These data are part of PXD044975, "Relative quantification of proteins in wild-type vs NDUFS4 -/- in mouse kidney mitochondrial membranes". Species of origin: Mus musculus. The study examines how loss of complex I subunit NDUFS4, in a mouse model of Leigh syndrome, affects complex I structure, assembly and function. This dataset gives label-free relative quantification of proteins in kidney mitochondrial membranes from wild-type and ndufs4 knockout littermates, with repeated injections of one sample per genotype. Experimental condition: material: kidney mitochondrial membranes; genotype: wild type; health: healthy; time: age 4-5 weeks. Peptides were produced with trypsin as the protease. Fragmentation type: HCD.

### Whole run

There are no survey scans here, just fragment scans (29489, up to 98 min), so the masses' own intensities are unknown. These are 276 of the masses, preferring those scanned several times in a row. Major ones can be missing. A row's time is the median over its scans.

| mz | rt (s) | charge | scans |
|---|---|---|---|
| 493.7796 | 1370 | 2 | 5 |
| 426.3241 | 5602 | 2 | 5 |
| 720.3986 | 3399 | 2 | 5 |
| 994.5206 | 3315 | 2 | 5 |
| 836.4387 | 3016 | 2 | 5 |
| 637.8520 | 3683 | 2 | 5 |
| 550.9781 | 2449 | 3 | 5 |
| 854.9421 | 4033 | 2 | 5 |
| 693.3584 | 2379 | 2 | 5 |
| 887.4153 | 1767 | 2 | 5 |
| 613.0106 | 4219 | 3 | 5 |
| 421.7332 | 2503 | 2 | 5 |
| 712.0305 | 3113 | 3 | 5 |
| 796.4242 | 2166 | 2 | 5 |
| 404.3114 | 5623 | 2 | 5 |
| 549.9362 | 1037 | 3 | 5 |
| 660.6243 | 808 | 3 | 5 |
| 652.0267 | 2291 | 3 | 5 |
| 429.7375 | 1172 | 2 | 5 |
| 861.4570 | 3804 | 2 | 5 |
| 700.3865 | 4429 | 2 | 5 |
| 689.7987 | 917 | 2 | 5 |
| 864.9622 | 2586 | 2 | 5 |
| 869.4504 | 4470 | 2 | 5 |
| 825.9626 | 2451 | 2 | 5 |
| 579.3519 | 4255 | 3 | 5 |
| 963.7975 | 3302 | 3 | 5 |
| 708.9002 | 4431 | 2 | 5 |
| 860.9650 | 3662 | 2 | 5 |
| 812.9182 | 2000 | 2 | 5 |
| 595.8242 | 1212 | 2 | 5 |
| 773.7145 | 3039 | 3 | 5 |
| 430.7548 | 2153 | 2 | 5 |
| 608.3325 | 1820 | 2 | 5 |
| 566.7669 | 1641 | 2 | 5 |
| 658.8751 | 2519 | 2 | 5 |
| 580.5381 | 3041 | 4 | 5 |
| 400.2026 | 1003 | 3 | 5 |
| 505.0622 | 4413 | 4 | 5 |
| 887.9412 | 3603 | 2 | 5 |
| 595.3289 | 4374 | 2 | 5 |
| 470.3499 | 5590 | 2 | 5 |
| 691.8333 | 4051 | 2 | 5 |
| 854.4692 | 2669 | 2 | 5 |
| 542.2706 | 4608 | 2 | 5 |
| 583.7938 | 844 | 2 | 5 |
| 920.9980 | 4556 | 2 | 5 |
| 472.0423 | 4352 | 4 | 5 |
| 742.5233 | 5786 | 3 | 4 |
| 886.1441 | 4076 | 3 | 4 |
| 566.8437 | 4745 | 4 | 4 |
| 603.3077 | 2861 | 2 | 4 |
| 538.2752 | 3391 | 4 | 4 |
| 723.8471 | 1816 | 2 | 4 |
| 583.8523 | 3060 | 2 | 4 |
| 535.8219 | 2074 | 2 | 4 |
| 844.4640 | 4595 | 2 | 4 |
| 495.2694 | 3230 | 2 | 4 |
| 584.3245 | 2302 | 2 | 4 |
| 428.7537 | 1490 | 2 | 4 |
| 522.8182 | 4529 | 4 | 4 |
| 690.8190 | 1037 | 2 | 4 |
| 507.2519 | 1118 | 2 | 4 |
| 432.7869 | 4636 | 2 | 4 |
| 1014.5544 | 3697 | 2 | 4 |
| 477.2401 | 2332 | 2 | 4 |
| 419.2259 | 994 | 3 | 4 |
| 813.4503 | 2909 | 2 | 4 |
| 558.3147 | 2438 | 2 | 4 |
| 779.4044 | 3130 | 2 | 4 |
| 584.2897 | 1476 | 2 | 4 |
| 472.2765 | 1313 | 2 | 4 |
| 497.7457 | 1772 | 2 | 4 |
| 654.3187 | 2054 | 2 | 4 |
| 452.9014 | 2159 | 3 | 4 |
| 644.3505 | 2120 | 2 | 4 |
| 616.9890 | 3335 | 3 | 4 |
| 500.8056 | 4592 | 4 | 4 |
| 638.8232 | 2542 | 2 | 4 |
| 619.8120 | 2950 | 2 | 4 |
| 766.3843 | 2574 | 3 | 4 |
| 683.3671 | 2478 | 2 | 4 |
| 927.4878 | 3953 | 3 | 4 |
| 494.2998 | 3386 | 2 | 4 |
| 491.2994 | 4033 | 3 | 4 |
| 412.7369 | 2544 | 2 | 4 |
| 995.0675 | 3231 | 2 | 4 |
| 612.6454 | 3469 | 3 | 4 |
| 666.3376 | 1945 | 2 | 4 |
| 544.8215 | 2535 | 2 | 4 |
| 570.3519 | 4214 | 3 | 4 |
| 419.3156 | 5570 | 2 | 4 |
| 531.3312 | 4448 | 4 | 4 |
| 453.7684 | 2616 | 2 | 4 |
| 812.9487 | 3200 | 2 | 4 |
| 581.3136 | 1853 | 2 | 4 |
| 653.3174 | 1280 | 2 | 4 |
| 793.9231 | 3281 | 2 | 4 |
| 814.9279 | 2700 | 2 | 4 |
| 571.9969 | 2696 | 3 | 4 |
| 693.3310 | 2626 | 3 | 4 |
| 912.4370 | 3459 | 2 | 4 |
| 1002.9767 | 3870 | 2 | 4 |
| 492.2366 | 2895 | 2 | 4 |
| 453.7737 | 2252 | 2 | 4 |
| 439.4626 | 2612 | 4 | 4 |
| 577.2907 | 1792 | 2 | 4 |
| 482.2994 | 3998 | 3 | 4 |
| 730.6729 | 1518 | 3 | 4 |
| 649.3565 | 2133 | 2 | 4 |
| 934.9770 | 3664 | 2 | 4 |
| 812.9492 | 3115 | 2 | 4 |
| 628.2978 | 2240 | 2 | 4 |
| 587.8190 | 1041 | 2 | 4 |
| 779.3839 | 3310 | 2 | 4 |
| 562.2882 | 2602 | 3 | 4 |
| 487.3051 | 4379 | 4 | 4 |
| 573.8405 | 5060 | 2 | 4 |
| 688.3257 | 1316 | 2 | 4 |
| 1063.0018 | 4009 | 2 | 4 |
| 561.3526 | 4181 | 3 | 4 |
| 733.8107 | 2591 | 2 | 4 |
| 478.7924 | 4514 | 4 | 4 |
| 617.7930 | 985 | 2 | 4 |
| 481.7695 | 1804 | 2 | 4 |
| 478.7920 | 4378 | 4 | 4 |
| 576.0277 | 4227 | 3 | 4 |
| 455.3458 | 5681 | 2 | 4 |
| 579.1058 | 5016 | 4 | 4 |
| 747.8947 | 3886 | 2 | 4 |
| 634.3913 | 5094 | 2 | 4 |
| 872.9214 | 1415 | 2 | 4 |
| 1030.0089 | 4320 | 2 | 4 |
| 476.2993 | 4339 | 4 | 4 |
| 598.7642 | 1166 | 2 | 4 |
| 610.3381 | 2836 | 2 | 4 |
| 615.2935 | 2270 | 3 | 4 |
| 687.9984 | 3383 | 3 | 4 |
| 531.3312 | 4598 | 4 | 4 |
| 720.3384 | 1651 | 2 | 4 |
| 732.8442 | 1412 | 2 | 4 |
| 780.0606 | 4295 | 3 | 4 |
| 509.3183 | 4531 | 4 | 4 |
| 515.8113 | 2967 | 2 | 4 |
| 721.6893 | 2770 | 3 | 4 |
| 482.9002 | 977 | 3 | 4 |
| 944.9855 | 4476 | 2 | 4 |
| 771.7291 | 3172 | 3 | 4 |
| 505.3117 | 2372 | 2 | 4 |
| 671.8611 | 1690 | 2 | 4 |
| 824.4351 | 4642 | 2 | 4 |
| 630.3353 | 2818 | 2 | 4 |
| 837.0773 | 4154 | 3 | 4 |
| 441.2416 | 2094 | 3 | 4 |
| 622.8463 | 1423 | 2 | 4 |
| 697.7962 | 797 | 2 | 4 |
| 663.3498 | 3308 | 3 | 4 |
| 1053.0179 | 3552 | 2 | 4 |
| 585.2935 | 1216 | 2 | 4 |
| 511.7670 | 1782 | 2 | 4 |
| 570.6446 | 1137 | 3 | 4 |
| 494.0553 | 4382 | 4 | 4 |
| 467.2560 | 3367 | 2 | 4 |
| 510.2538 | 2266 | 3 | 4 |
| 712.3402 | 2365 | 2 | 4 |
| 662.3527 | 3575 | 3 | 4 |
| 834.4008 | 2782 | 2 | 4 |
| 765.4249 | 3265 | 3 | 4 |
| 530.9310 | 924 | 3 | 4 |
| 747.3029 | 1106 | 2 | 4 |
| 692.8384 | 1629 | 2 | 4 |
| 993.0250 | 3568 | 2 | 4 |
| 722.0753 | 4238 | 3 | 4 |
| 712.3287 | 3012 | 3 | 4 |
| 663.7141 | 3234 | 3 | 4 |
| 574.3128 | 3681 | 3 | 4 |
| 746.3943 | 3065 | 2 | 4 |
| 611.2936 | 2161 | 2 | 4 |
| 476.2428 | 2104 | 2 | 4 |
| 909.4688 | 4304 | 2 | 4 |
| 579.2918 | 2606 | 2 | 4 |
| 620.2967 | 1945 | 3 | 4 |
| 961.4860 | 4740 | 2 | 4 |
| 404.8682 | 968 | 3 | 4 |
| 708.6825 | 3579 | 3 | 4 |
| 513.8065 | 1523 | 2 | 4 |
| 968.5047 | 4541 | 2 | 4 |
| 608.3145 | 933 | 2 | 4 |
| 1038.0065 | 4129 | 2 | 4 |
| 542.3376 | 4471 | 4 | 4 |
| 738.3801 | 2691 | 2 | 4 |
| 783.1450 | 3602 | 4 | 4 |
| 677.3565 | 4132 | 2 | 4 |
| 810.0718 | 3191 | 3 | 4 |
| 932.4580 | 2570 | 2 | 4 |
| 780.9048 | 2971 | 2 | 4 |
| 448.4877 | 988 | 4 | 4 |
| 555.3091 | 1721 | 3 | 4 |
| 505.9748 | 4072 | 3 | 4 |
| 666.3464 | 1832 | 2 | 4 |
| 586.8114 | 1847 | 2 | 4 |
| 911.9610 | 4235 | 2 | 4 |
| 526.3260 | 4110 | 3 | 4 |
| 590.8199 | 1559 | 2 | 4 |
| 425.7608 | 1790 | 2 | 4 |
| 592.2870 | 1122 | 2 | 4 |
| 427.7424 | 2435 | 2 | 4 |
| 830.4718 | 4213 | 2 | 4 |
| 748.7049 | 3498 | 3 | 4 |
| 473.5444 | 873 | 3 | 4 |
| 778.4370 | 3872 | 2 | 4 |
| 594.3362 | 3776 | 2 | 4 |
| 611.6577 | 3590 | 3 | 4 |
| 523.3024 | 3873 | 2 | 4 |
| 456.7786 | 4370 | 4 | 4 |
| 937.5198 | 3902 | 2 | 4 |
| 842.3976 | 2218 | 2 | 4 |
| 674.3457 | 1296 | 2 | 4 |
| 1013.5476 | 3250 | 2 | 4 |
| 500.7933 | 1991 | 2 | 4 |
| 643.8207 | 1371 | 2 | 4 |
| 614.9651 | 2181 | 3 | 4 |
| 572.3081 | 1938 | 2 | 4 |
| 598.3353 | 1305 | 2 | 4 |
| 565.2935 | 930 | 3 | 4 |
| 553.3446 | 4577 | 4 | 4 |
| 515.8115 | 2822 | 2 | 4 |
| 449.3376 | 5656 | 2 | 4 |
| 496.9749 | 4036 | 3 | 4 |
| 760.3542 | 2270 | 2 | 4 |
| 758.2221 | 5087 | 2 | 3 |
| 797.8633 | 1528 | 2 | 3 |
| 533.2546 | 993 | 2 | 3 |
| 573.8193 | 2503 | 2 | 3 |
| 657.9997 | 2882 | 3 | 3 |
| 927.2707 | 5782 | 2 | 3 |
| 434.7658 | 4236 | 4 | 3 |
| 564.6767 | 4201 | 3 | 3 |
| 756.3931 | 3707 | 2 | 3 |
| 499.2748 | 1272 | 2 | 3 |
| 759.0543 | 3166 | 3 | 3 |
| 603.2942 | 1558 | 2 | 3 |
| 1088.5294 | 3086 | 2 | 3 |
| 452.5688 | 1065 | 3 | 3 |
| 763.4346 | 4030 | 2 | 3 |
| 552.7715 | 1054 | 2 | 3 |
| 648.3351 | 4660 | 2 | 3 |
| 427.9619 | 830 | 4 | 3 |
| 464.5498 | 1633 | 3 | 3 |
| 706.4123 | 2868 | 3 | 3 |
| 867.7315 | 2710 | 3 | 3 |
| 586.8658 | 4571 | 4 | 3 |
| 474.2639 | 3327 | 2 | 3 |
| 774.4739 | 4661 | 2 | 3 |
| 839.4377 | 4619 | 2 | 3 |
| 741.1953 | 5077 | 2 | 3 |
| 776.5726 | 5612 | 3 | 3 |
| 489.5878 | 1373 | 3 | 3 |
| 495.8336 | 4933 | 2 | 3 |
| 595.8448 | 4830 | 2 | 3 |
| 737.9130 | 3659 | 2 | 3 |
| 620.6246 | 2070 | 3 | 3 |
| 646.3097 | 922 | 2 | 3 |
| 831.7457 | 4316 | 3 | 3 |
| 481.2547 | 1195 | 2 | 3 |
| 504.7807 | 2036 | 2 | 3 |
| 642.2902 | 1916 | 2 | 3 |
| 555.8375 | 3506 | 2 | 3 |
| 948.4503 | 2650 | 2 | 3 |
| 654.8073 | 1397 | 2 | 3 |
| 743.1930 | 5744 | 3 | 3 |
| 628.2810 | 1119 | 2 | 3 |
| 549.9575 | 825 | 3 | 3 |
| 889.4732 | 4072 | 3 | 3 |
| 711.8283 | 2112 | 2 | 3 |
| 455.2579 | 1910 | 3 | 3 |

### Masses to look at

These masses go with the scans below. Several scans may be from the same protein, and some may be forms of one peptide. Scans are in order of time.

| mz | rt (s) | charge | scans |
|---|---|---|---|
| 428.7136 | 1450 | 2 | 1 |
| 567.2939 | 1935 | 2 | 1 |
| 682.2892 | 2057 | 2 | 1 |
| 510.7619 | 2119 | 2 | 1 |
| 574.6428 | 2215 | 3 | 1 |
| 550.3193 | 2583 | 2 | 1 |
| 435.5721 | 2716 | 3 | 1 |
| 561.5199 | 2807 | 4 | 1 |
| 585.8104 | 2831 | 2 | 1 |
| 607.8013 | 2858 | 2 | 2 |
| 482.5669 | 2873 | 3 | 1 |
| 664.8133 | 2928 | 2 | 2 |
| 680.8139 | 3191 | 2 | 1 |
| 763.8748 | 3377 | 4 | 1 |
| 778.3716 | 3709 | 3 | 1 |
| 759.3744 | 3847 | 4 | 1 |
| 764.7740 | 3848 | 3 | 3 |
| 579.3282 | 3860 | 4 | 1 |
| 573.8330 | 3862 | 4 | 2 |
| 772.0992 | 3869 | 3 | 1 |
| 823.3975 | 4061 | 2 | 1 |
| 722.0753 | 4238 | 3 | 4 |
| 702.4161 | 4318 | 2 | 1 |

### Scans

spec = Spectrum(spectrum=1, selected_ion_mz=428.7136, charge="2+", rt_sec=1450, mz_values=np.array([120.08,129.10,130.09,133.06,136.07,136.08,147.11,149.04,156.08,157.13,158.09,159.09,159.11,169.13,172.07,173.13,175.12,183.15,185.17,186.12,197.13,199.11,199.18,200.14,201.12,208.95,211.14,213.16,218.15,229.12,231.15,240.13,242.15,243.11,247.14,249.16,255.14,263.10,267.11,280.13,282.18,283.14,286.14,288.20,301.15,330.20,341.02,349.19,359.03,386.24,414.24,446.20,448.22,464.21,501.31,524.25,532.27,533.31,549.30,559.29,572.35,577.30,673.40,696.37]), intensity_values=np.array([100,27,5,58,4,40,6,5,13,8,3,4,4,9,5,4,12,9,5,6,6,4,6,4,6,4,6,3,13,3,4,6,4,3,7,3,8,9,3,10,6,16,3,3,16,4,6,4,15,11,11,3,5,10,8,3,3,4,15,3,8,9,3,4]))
Identified fragments: 133.06 y1, 280.13 y2, 186.12 b2, 301.15 b3, 414.24 b4, 577.30 b5, 263.10 y2-NH3, 283.14 b3-H2O, 199.11 b4-NH3++, 559.29 b5-H2O, 386.24 a4, 549.30 a5, 201.12 int. DI-CO, 229.12 int. DI, 286.14 int. GDI, 120.08 immonium F, 136.08 immonium Y
Hits:
1. KGDIYFN 90%
From: Long-chain fatty acid transport protein 2 (Slc27a2, O35488)

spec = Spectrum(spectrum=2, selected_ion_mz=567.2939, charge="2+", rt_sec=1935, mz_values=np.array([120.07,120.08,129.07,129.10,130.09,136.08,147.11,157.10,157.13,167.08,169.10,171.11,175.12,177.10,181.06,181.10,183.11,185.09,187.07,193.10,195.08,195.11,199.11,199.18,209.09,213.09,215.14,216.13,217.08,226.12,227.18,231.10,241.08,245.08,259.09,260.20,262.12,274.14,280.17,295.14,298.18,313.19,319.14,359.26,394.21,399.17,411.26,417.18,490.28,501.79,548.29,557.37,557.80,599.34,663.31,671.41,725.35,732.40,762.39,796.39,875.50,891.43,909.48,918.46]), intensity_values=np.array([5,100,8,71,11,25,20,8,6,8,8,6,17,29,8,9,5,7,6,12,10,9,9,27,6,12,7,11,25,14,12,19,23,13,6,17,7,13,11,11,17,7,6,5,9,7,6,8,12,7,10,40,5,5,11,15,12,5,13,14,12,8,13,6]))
Identified fragments: 147.11 y1, 260.20 y2, 359.26 y3, 557.37 y5, 671.41 y6, 875.50 y8, 259.09 b2, 129.10 y1-H2O, 130.09 y1-NH3, 241.08 b2-H2O, 231.10 a2, 280.17 int. PTV-H2O, 298.18 int. PTV, 319.14 int. GFN, 411.26 int. PTVI, 120.08 immonium F
Hits:
1. EEGFNPTVIK 99%
From: Long-chain fatty acid transport protein 2 (Slc27a2, O35488)

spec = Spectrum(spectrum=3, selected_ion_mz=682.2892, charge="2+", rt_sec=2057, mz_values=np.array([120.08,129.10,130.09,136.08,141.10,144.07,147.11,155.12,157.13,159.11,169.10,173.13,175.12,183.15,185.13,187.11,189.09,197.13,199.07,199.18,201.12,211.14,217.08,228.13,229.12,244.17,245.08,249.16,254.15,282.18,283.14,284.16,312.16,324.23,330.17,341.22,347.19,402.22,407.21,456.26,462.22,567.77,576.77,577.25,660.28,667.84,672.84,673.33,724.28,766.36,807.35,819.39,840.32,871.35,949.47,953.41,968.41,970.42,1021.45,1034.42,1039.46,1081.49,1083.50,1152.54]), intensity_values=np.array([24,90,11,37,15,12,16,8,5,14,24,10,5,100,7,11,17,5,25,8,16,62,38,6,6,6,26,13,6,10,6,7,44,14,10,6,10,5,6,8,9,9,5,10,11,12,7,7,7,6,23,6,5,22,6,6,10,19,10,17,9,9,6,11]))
Identified fragments: 147.11 y1, 347.19 y3, 462.22 y4, 577.25 y5, 724.28 y6, 871.35 y7, 1034.42 y8, 217.08 b2, 330.17 b3, 129.10 y1-H2O, 130.09 y1-NH3, 660.28 y6-CH4SO, 807.35 y7-CH4SO, 970.42 y8-CH4SO, 1083.50 y9-CH4SO, 199.07 b2-H2O, 312.16 b3-H2O, 189.09 a2, 120.08 immonium F, 136.08 immonium Y
Hits:
1. DTLYFM[+15.9949]DDAEK 99%
From: Long-chain fatty acid transport protein 2 (Slc27a2, O35488)

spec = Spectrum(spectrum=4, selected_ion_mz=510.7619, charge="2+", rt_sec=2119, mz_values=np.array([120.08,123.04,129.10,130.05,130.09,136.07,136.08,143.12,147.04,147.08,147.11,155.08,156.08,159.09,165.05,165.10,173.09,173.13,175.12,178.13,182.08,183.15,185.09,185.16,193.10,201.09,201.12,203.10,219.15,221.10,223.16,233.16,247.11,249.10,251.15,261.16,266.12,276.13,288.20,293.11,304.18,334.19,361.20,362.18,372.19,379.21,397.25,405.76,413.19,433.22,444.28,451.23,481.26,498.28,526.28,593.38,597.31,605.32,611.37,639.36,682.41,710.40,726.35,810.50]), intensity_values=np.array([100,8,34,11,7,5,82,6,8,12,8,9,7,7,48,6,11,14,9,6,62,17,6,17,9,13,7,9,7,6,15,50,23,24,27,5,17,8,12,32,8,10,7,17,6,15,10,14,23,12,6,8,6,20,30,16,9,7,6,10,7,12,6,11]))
Identified fragments: 182.08 y1, 261.16 b2, 526.28 b4, 639.36 b5, 710.40 b6, 293.11 y2-H2O, 372.19 b3-NH3, 233.16 a2, 498.28 a4, 379.21 int. QHI, 413.19 int. FQH, 451.23 int. HIAE, 120.08 immonium F, 136.08 immonium Y
Hits:
1. LFQHIAEY 98%
From: Long-chain fatty acid transport protein 2 (Slc27a2, O35488)

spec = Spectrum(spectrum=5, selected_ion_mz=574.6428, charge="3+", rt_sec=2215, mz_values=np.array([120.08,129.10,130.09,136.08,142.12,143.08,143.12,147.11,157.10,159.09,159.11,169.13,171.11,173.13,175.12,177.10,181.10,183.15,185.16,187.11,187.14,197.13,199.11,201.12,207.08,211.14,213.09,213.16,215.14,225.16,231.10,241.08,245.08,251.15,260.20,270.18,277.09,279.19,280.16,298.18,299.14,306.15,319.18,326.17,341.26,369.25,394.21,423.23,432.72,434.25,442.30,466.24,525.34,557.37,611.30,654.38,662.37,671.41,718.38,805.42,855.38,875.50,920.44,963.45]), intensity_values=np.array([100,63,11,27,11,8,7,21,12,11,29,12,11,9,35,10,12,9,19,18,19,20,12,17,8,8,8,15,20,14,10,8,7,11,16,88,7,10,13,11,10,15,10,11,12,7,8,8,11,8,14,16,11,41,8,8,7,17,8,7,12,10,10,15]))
Compared with scan 2, this peptide measures about 588.33 Da heavier. Recurring here: scan 2's y1, y2, y5, y6 and y8.
Identified fragments: 147.11 y1, 260.20 y2, 557.37 y5, 279.19 y5++, 671.41 y6, 875.50 y8, 442.30 b4, 718.38 b6, 129.10 y1-H2O, 130.09 y1-NH3, 341.26 y3-H2O, 270.18 y5-H2O++, 654.38 y6-NH3, 211.14 b2-NH3, 525.34 b5-CH4SO, 280.16 int. PTV-H2O, 298.18 int. PTV, 120.08 immonium F
Hits:
1. KVTLM[+15.9949]EEGFNPTVIK 99%
From: Long-chain fatty acid transport protein 2 (Slc27a2, O35488)

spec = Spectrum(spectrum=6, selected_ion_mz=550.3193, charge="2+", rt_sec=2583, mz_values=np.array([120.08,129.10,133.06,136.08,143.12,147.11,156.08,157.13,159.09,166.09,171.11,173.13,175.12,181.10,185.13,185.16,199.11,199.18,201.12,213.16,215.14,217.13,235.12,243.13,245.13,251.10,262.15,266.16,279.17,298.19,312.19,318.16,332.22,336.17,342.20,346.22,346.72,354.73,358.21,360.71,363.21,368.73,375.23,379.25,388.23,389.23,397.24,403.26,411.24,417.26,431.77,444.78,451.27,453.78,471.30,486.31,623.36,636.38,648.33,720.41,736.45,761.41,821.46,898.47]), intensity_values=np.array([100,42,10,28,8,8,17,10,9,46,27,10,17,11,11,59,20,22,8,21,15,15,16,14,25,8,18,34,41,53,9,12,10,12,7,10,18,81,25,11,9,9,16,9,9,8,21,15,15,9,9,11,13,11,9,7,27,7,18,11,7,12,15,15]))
Identified fragments: 166.09 y1, 279.17 y2, 636.38 y5, 451.27 y7++, 199.11 b2, 336.17 b3, 821.46 b7, 411.24 b7++, 181.10 b2-H2O, 318.16 b3-H2O, 171.11 a2, 358.21 int. PFL, 363.21 int. PHK, 471.30 int. PFLL, 486.31 int. KPFL, 120.08 immonium F
Hits:
1. TPHKPFLLF 98%
From: Long-chain fatty acid transport protein 2 (Slc27a2, O35488)

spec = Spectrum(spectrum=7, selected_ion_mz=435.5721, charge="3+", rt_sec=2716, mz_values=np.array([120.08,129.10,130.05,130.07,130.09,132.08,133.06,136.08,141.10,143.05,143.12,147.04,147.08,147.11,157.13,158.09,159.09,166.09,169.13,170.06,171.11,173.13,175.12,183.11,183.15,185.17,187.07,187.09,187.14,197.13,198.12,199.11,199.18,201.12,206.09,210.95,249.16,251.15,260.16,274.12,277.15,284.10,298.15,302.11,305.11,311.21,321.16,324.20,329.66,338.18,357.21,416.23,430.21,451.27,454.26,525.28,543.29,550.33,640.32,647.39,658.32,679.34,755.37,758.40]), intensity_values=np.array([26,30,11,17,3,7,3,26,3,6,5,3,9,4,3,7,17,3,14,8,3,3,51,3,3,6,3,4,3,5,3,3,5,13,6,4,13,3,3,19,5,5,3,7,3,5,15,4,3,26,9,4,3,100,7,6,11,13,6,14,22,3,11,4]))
Identified fragments: 175.12 y1, 338.18 y2, 451.27 y3, 550.33 y4, 647.39 y5, 324.20 y5++, 302.11 b2, 430.21 b3, 543.29 b4, 658.32 b5, 329.66 b5++, 755.37 b6, 158.09 y1-NH3, 321.16 y2-NH3, 284.10 b2-H2O, 525.28 b4-H2O, 274.12 a2, 169.13 int. PV-CO, 197.13 int. PV, 249.16 int. LY-CO, 277.15 int. LY, 357.21 int. KLD, 454.26 int. KLDP, 136.08 immonium Y, 159.09 immonium W
Hits:
1. DWKLDPVLYR 99%
From: Golgi apparatus protein 1 (Glg1, Q61543)

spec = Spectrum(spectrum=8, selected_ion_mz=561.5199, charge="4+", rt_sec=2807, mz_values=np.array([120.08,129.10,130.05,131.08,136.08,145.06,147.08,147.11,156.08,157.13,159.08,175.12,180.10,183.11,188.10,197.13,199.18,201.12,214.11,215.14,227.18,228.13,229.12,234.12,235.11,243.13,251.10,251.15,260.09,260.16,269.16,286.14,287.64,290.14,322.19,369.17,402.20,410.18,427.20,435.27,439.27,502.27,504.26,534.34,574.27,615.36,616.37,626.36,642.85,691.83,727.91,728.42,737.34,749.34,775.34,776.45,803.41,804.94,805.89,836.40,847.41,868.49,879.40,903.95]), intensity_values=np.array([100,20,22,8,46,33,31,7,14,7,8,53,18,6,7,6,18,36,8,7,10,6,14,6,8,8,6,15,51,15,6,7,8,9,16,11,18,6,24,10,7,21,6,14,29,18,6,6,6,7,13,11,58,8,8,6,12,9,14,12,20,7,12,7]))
Identified fragments: 175.12 y1, 290.14 y2, 427.20 y3, 214.11 y3++, 574.27 y4, 287.64 y4++, 737.34 y5, 369.17 y5++, 836.40 y6, 691.83 y10++, 749.34 y11++, 805.89 y12++, 879.40 y13++, 145.06 b2, 260.09 b3, 410.18 y3-NH3, 847.41 y13-CH4SO++, 199.18 int. LL-CO, 201.12 int. DL-CO, 227.18 int. LL, 229.12 int. DL, 286.14 int. GDL, 120.08 immonium F, 136.08 immonium Y
Hits:
1. SGDLLM[+15.9949]IDRENFVYFHDR 99%
From: Long-chain fatty acid transport protein 2 (Slc27a2, O35488)

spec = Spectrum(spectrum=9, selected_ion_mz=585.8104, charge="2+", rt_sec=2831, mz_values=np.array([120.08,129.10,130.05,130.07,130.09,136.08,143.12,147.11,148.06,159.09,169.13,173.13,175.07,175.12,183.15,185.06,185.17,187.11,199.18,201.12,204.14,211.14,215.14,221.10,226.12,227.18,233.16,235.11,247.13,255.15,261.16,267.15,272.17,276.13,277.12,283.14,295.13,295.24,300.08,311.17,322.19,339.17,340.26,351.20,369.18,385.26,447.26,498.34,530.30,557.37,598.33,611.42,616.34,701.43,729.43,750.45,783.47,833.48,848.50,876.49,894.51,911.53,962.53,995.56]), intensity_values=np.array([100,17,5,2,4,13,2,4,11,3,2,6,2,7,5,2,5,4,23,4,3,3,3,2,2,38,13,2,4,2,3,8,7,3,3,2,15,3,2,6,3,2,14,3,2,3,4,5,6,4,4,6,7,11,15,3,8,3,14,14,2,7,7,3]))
Identified fragments: 148.06 y1, 295.13 y2, 616.34 b6, 729.43 b7, 876.49 b8, 130.05 y1-H2O, 277.12 y2-H2O, 598.33 b6-H2O, 701.43 a7, 848.50 a8, 120.08 immonium F
Hits:
1. RISATSIFFE 70%
2. none of these 30%
From: Serine hydroxymethyltransferase, mitochondrial (Shmt2, Q9CZN7), if the peptide is right

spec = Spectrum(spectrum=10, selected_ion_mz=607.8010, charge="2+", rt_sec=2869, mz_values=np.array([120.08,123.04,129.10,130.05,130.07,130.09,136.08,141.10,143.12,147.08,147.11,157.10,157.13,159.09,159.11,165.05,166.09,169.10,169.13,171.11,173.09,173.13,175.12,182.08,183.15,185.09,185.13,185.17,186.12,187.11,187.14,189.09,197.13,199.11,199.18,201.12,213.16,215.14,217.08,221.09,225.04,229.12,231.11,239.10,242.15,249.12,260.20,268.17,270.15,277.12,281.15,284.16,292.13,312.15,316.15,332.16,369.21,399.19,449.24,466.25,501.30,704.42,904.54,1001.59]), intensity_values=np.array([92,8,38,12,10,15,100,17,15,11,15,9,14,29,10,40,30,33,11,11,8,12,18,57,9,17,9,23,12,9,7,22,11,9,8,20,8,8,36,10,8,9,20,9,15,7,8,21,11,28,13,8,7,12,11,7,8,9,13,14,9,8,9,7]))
Identified fragments: 182.08 y1, 281.15 y2, 449.24 y4, 217.08 b2, 316.15 b3, 399.19 b4-H2O, 189.09 a2, 268.17 int. PAV, 270.15 int. TPA, 369.21 int. TPAV, 120.08 immonium F, 136.08 immonium Y
Hits:
1. SEVTFTTPAVY 99%
From: Long-chain fatty acid transport protein 2 (Slc27a2, O35488)

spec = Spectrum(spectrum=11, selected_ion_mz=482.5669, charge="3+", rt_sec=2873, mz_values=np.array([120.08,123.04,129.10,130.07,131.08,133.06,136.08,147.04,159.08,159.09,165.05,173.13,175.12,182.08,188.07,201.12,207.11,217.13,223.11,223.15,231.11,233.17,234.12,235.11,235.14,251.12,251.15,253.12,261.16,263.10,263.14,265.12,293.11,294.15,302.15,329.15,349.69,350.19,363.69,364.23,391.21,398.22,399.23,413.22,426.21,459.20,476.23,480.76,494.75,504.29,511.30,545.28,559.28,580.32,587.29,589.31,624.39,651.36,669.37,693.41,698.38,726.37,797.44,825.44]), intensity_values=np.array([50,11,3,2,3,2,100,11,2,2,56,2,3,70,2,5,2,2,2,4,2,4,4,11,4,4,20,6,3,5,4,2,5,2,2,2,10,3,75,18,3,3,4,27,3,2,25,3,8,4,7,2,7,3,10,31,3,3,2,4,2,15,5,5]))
Identified fragments: 182.08 y1, 329.15 y2, 476.23 b4, 589.31 b5, 726.37 b6, 363.69 b6++, 825.44 b7, 413.22 b7++, 494.75 b8++, 559.28 b9++, 459.20 b4-NH3, 698.38 a6, 797.44 a7, 223.15 int. IH-CO, 235.14 int. VY-CO, 251.15 int. IH, 263.14 int. VY, 265.12 int. YE-CO, 293.11 int. YE, 120.08 immonium F, 136.08 immonium Y
Hits:
1. RFGDIHVYEFY 99%
From: Long-chain fatty acid transport protein 2 (Slc27a2, O35488)

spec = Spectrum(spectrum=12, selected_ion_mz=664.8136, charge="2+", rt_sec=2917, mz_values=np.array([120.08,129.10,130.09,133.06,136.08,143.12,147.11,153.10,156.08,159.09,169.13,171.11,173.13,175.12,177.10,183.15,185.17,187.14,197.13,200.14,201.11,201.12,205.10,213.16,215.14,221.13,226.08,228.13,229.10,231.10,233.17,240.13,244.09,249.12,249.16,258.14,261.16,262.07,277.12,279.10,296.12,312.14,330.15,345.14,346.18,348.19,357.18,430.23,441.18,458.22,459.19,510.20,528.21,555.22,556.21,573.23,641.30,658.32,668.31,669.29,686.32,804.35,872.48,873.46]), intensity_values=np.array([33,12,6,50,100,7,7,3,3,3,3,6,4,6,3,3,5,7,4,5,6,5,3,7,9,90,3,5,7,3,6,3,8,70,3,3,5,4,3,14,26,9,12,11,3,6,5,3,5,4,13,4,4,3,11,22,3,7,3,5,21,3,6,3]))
Identified fragments: no assignments
Hits: no confident match

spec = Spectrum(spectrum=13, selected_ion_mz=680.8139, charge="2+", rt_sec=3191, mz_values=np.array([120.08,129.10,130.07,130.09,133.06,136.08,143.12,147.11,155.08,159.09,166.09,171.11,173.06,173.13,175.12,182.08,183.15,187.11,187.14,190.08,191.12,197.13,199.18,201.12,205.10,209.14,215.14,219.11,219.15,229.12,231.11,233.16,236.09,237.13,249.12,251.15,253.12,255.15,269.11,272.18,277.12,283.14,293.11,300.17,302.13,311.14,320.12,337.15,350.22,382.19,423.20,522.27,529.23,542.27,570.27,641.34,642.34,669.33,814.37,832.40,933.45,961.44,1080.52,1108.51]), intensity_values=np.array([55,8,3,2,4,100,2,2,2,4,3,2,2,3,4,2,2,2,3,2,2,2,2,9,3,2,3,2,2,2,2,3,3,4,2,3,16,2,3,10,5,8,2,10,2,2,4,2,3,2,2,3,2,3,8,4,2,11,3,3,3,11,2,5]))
Identified fragments: 253.12 y2, 529.23 y4, 205.10 b2, 320.12 b3, 570.27 b5, 669.33 b6, 832.40 b7, 961.44 b8, 1108.51 b9, 542.27 a5, 641.34 a6, 933.45 a8, 1080.52 a9, 173.06 int. GD, 201.12 int. DI-CO, 209.14 int. HV-CO, 229.12 int. DI, 237.13 int. HV, 249.12 int. EF-CO, 251.15 int. IH, 277.12 int. EF, 283.14 int. FY-CO, 293.11 int. YE, 311.14 int. FY, 350.22 int. IHV, 423.20 int. GDIH, 120.08 immonium F, 136.08 immonium Y
Hits:
1. FGDIHVYEFYA 99%
From: Long-chain fatty acid transport protein 2 (Slc27a2, O35488)

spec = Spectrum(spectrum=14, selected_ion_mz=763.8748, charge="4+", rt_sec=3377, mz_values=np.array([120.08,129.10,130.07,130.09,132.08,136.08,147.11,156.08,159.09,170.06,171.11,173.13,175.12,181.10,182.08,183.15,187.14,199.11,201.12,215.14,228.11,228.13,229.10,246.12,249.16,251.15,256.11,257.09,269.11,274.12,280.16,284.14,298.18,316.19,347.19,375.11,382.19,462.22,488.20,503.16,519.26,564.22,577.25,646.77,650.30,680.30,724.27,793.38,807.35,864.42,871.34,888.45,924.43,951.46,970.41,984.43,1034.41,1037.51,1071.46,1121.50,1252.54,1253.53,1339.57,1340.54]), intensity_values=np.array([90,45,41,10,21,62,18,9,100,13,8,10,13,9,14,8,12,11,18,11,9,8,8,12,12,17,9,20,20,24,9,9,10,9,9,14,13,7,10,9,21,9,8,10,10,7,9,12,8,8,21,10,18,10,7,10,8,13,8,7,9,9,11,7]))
Identified fragments: 147.11 y1, 347.19 y3, 462.22 y4, 577.25 y5, 724.27 y6, 871.34 y7, 1034.41 y8, 951.46 y16++, 888.45 b8, 129.10 y1-H2O, 130.09 y1-NH3, 807.35 y7-CH4SO, 970.41 y8-CH4SO, 280.16 int. PTV-H2O, 298.18 int. PTV, 120.08 immonium F, 136.08 immonium Y
Hits:
1. KVTLMEEGFNPTVIKDTLYFM[+15.9949]DDAEK picked at isotope +2 85%
2. none of these 15%
From: Long-chain fatty acid transport protein 2 (Slc27a2, O35488)

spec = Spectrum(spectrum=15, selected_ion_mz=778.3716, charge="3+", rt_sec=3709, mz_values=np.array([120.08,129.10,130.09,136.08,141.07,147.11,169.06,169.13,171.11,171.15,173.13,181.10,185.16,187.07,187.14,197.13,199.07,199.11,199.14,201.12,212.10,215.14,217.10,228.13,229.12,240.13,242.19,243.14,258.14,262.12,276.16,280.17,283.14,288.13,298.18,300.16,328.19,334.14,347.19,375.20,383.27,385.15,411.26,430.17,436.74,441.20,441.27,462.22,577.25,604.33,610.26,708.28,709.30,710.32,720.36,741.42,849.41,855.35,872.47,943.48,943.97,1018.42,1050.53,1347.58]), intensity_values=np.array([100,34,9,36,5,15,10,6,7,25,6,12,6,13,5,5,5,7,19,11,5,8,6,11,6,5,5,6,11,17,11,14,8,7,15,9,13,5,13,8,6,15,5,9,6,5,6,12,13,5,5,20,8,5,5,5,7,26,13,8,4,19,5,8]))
Relative to scan 3, the neutral mass is about 969.53 Da heavier. The peaks in common include scan 3's y1, y3, y4 and y5.
Identified fragments: 147.11 y1, 276.16 y2, 347.19 y3, 462.22 y4, 577.25 y5, 708.28 y6, 855.35 y7, 1018.42 y8, 1347.58 y11, 187.07 b2, 334.14 b3, 129.10 y1-H2O, 130.09 y1-NH3, 258.14 y2-H2O, 169.06 b2-H2O, 430.17 b4-H2O, 171.11 int. PT-CO, 173.13 int. TV-CO, 181.10 int. PT-H2O, 187.14 int. TL-CO, 197.13 int. TL-H2O, 199.11 int. PT, 201.12 int. TV, 212.10 int. NP, 215.14 int. TL, 242.19 int. IK, 262.12 int. FN, 280.17 int. PTV-H2O, 298.18 int. PTV, 411.26 int. PTVI, 120.08 immonium F, 136.08 immonium Y
Hits:
1. EGFNPTVIKDTLYFMDDAEK 99%
From: Long-chain fatty acid transport protein 2 (Slc27a2, O35488)

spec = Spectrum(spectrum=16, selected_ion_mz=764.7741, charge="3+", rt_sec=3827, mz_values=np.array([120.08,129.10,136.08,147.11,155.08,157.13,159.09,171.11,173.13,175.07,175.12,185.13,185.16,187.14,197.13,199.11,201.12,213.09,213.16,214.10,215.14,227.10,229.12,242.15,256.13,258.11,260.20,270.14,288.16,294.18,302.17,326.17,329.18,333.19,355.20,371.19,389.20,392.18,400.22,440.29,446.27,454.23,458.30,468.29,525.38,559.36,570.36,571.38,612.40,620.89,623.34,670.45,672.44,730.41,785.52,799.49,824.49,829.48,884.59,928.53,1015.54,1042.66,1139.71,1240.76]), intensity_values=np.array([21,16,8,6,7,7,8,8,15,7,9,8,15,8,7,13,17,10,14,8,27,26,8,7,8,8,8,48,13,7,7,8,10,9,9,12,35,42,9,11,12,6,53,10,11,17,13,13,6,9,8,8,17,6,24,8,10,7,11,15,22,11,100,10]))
Identified fragments: 147.11 y1, 260.20 y2, 458.30 y4, 571.38 y5, 670.45 y6, 799.49 y7, 928.53 y8, 525.38 b5, 612.40 b6, 824.49 b8, 129.10 y1-H2O, 440.29 y4-H2O
Hits:
1. KVLLASPDLQEAVEEVLPTLK 99%
From: Long-chain fatty acid transport protein 2 (Slc27a2, O35488)

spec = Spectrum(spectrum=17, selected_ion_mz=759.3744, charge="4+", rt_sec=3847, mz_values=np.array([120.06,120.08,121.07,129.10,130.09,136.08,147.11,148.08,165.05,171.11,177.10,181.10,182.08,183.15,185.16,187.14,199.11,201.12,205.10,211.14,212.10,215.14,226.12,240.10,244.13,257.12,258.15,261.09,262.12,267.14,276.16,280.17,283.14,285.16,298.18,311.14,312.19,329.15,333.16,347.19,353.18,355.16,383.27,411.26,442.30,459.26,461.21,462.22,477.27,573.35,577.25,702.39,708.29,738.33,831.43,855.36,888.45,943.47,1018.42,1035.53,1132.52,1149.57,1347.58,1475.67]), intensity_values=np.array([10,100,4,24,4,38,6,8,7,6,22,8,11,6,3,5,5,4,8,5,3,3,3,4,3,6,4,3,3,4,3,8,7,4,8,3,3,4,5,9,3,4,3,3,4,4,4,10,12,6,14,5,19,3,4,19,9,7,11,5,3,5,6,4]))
Relative to scan 15, this peptide measures about 701.38 Da heavier. The peaks in common include scan 15's y2, y3, y4, y5, y6, y7, y8 and y11. Shifted by that mass: scan 15's b2 to 888.45 (b8 here), b3 to 1035.53 (b9 here).
Identified fragments: 147.11 y1, 276.16 y2, 347.19 y3, 462.22 y4, 577.25 y5, 708.29 y6, 855.36 y7, 1018.42 y8, 1347.58 y11, 1475.67 y12, 738.33 y12++, 943.47 y16++, 442.30 b4, 573.35 b5, 702.39 b6, 831.43 b7, 888.45 b8, 1035.53 b9, 1149.57 b10, 129.10 y1-H2O, 130.09 y1-NH3, 258.15 y2-H2O, 211.14 b2-NH3, 312.19 b3-NH3, 171.11 int. PT-CO, 177.10 int. GF-CO, 181.10 int. PT-H2O, 187.14 int. TL-CO, 199.11 int. PT, 201.12 int. VT, 205.10 int. GF, 212.10 int. NP, 215.14 int. TL, 244.13 int. KD, 261.09 int. ME, 262.12 int. FN, 280.17 int. PTV-H2O, 283.14 int. YF-CO, 298.18 int. PTV, 311.14 int. YF, 411.26 int. PTVI, 120.08 immonium F, 136.08 immonium Y
Hits:
1. KVTLMEEGFNPTVIKDTLYFMDDAEK 99%
From: Long-chain fatty acid transport protein 2 (Slc27a2, O35488)

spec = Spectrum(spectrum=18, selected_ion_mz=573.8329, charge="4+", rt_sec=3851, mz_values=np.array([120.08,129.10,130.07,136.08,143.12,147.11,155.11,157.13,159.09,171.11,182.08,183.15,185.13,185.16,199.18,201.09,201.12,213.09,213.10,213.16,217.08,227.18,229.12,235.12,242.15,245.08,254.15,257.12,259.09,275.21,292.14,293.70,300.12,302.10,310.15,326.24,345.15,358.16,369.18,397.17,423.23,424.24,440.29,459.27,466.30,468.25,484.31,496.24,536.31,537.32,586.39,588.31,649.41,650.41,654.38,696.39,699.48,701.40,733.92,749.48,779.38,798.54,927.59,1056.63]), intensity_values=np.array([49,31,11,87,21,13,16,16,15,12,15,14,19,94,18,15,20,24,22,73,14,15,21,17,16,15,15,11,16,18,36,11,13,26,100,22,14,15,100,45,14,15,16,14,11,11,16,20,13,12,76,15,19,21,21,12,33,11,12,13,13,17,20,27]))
Identified fragments: 147.11 y1, 275.21 y2, 586.39 y5, 293.70 y5++, 699.48 y6, 798.54 y7, 927.59 y8, 1056.63 y9, 213.16 b2, 326.24 b3, 484.31 b5, 696.39 b7, 129.10 y1-H2O, 466.30 b5-H2O, 185.16 a2, 300.12 int. SPD, 358.16 int. VEE, 440.29 int. PTLK
Hits:
1. VLLASPDLQEAVEEVLPTLKK 99%
From: Long-chain fatty acid transport protein 2 (Slc27a2, O35488)

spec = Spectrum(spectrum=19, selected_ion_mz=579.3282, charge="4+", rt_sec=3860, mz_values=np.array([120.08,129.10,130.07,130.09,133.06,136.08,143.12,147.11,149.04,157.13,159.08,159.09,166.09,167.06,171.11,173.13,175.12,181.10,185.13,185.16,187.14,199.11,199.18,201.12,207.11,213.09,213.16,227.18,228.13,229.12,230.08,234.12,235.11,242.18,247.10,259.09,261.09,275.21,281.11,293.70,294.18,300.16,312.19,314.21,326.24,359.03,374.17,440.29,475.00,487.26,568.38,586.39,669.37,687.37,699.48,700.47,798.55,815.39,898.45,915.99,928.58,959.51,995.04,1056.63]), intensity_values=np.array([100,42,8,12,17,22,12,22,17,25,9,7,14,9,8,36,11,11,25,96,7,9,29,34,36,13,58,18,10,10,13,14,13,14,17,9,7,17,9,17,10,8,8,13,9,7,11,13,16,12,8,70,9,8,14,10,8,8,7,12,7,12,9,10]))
Relative to scan 18, the neutral mass is about 21.98 Da heavier. The peaks in common include scan 18's b3, y1, y2, y5, y5++, y6, y7 and y9.
Identified fragments: 147.11 y1, 275.21 y2, 586.39 y5, 293.70 y5++, 699.48 y6, 798.55 y7, 1056.63 y9, 915.99 y16++, 995.04 y18++, 213.16 b2, 326.24 b3, 959.51 b9, 129.10 y1-H2O, 130.09 y1-NH3, 568.38 y5-H2O, 185.16 a2, 294.18 int. LPT-H2O, 300.16 int. EAV, 312.19 int. LPT, 440.29 int. PTLK
Hits:
1. VLLASPDLQEAVEEVLPTLKK and a sodium ion in place of a proton (+21.982 Da), position not fixed by the fragments 90%
From: Long-chain fatty acid transport protein 2 (Slc27a2, O35488)

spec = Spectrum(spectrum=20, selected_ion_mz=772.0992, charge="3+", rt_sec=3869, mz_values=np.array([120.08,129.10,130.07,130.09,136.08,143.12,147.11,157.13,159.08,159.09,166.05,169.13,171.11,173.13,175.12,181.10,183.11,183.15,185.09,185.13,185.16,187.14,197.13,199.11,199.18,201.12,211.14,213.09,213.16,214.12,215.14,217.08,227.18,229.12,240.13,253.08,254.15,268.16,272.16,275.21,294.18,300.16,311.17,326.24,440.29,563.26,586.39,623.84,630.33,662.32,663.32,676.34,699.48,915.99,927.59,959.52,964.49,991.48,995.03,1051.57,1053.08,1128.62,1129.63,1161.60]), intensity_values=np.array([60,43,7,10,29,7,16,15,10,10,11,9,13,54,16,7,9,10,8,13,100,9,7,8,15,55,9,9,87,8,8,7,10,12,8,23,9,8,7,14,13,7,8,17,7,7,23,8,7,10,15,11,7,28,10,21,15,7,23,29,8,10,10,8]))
Identified fragments: 147.11 y1, 275.21 y2, 586.39 y5, 699.48 y6, 927.59 y8, 915.99 y16++, 995.03 y18++, 1051.57 y19++, 213.16 b2, 326.24 b3, 959.52 b9, 129.10 y1-H2O, 130.09 y1-NH3, 185.16 a2, 254.15 int. LAS-H2O, 272.16 int. LAS, 300.16 int. EAV, 440.29 int. PTLK
Hits:
1. VLLASPDLQEAVEEVLPTLKK with a sodium ion in place of a proton (+21.982 Da); the site is not settled 40%
2. none of these 60%
From: Long-chain fatty acid transport protein 2 (Slc27a2, O35488), if the peptide is right

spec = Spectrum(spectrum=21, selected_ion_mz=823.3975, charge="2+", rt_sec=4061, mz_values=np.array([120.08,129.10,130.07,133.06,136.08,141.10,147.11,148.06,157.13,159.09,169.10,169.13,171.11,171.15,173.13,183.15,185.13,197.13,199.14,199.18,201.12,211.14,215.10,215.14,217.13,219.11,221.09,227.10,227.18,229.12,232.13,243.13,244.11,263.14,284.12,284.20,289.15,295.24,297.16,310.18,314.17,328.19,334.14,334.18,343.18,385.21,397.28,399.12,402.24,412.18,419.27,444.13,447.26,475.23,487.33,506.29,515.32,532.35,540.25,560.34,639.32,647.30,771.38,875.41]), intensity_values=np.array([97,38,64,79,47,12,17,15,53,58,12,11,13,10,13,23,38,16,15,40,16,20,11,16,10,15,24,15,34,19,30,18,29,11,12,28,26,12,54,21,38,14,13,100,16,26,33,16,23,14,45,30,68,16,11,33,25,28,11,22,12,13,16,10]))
Identified fragments: 133.06 y1, 232.13 y2, 289.15 y3, 475.23 y4, 771.38 y7, 185.13 b2, 314.17 b3, 385.21 b4, 647.30 b6, 875.41 b8, 215.10 y2-NH3, 157.13 a2, 284.12 int. DPA, 297.16 int. PAQ, 334.14 int. AFD, 343.18 int. WGV, 412.18 int. DPAQ, 540.25 int. PAQWG, 639.32 int. PAQWGV, 120.08 immonium F, 159.09 immonium W
Hits:
1. ALEAFDLDPAQWGVN 99%
From: Serine hydroxymethyltransferase, mitochondrial (Shmt2, Q9CZN7)

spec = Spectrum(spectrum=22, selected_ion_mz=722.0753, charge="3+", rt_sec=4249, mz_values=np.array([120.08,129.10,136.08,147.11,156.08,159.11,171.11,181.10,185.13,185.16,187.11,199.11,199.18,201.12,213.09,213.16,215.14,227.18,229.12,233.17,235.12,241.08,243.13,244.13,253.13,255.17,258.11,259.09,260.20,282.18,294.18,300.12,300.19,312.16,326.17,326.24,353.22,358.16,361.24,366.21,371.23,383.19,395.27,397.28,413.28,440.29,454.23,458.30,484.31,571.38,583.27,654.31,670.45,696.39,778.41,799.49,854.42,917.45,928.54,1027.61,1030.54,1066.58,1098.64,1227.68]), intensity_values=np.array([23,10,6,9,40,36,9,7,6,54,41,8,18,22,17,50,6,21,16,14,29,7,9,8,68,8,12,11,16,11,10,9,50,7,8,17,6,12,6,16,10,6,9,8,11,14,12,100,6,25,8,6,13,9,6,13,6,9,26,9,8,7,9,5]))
Compared with scan 16, this peptide measures about 128.10 Da lighter. Recurring here: scan 16's y1, y2, y4, y5, y6, y7 and y8. Moved by the same mass: scan 16's b5 to 397.28 (b4 here), b6 to 484.31 (b5 here), b8 to 696.39 (b7 here).
Identified fragments: 147.11 y1, 260.20 y2, 361.24 y3, 458.30 y4, 571.38 y5, 670.45 y6, 799.49 y7, 928.54 y8, 1027.61 y9, 1098.64 y10, 1227.68 y11, 213.16 b2, 326.24 b3, 397.28 b4, 484.31 b5, 696.39 b7, 1066.58 b10, 129.10 y1-H2O, 440.29 y4-H2O, 185.16 a2, 300.12 int. SPD, 326.17 int. PDL, 358.16 int. VEE, 454.23 int. PDLQ, 583.27 int. PDLQE, 654.31 int. PDLQEA
Hits:
1. VLLASPDLQEAVEEVLPTLK 99%
From: Long-chain fatty acid transport protein 2 (Slc27a2, O35488)

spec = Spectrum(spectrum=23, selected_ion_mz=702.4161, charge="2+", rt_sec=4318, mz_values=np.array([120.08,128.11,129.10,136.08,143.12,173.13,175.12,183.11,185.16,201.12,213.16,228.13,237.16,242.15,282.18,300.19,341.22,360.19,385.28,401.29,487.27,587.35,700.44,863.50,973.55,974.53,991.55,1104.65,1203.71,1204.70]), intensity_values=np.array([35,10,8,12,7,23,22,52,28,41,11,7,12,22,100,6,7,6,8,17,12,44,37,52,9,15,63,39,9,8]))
Identified fragments: 175.12 y1, 401.29 y3, 587.35 y5, 700.44 y6, 863.50 y7, 991.55 y8, 1104.65 y9, 1203.71 y10, 201.12 b2, 300.19 b3, 973.55 y8-H2O, 974.53 y8-NH3, 487.27 y8-H2O++, 183.11 b2-H2O, 282.18 b3-H2O, 173.13 a2, 185.16 int. VI-CO, 213.16 int. VI, 242.15 int. IQ, 341.22 int. VIQ, 136.08 immonium Y
Hits:
1. VTVIQYIGELLR 99%
From: Long-chain fatty acid transport protein 2 (Slc27a2, O35488)

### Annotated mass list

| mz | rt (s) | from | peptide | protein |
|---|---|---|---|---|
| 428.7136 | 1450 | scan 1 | KGDIYFN | Slc27a2 |
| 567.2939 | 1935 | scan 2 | EEGFNPTVIK | Slc27a2 |
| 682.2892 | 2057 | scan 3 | DTLYFM[+15.9949]DDAEK | Slc27a2 |
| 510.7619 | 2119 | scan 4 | LFQHIAEY | Slc27a2 |
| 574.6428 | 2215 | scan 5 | KVTLM[+15.9949]EEGFNPTVIK | Slc27a2 |
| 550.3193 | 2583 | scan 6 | TPHKPFLLF | Slc27a2 |
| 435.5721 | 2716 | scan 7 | DWKLDPVLYR | Glg1 |
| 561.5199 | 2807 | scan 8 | SGDLLM[+15.9949]IDRENFVYFHDR | Slc27a2 |
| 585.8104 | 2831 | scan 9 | RISATSIFFE (uncertain) | Shmt2, if the peptide is right |
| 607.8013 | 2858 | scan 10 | SEVTFTTPAVY | Slc27a2 |
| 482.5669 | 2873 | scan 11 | RFGDIHVYEFY | Slc27a2 |
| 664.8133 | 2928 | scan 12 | not assigned | - |
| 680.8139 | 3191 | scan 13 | FGDIHVYEFYA | Slc27a2 |
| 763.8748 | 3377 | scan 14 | KVTLMEEGFNPTVIKDTLYFM[+15.9949]DDAEK picked at isotope +2 | Slc27a2 |
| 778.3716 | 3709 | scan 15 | EGFNPTVIKDTLYFMDDAEK | Slc27a2 |
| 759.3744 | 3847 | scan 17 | KVTLMEEGFNPTVIKDTLYFMDDAEK | Slc27a2 |
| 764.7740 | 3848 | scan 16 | KVLLASPDLQEAVEEVLPTLK | Slc27a2 |
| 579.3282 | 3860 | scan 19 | VLLASPDLQEAVEEVLPTLKK with a sodium ion in place of a proton (+21.982 Da) (unlocalised) | Slc27a2 |
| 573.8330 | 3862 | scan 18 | VLLASPDLQEAVEEVLPTLKK | Slc27a2 |
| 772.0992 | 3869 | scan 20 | VLLASPDLQEAVEEVLPTLKK and a sodium ion in place of a proton (+21.982 Da), position not fixed by the fragments (only a guess) | Slc27a2, if the peptide is right |
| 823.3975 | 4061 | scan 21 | ALEAFDLDPAQWGVN | Shmt2 |
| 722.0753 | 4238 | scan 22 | VLLASPDLQEAVEEVLPTLK | Slc27a2 |
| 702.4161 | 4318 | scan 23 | VTVIQYIGELLR | Slc27a2 |

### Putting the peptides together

- Scans 1, 2, 3, 4, 5, 6, 8, 10, 11, 13, 14, 15, 16, 17, 18, 19, 22 and 23: 16 peptides of Long-chain fatty acid transport protein 2 (Slc27a2, O35488). These scans cover residues 66-74, 153-174, 212-222, 306-317, 352-363, 456-480, 542-549 and 575-600 of its 620 residues. Scan 20 may belong here too.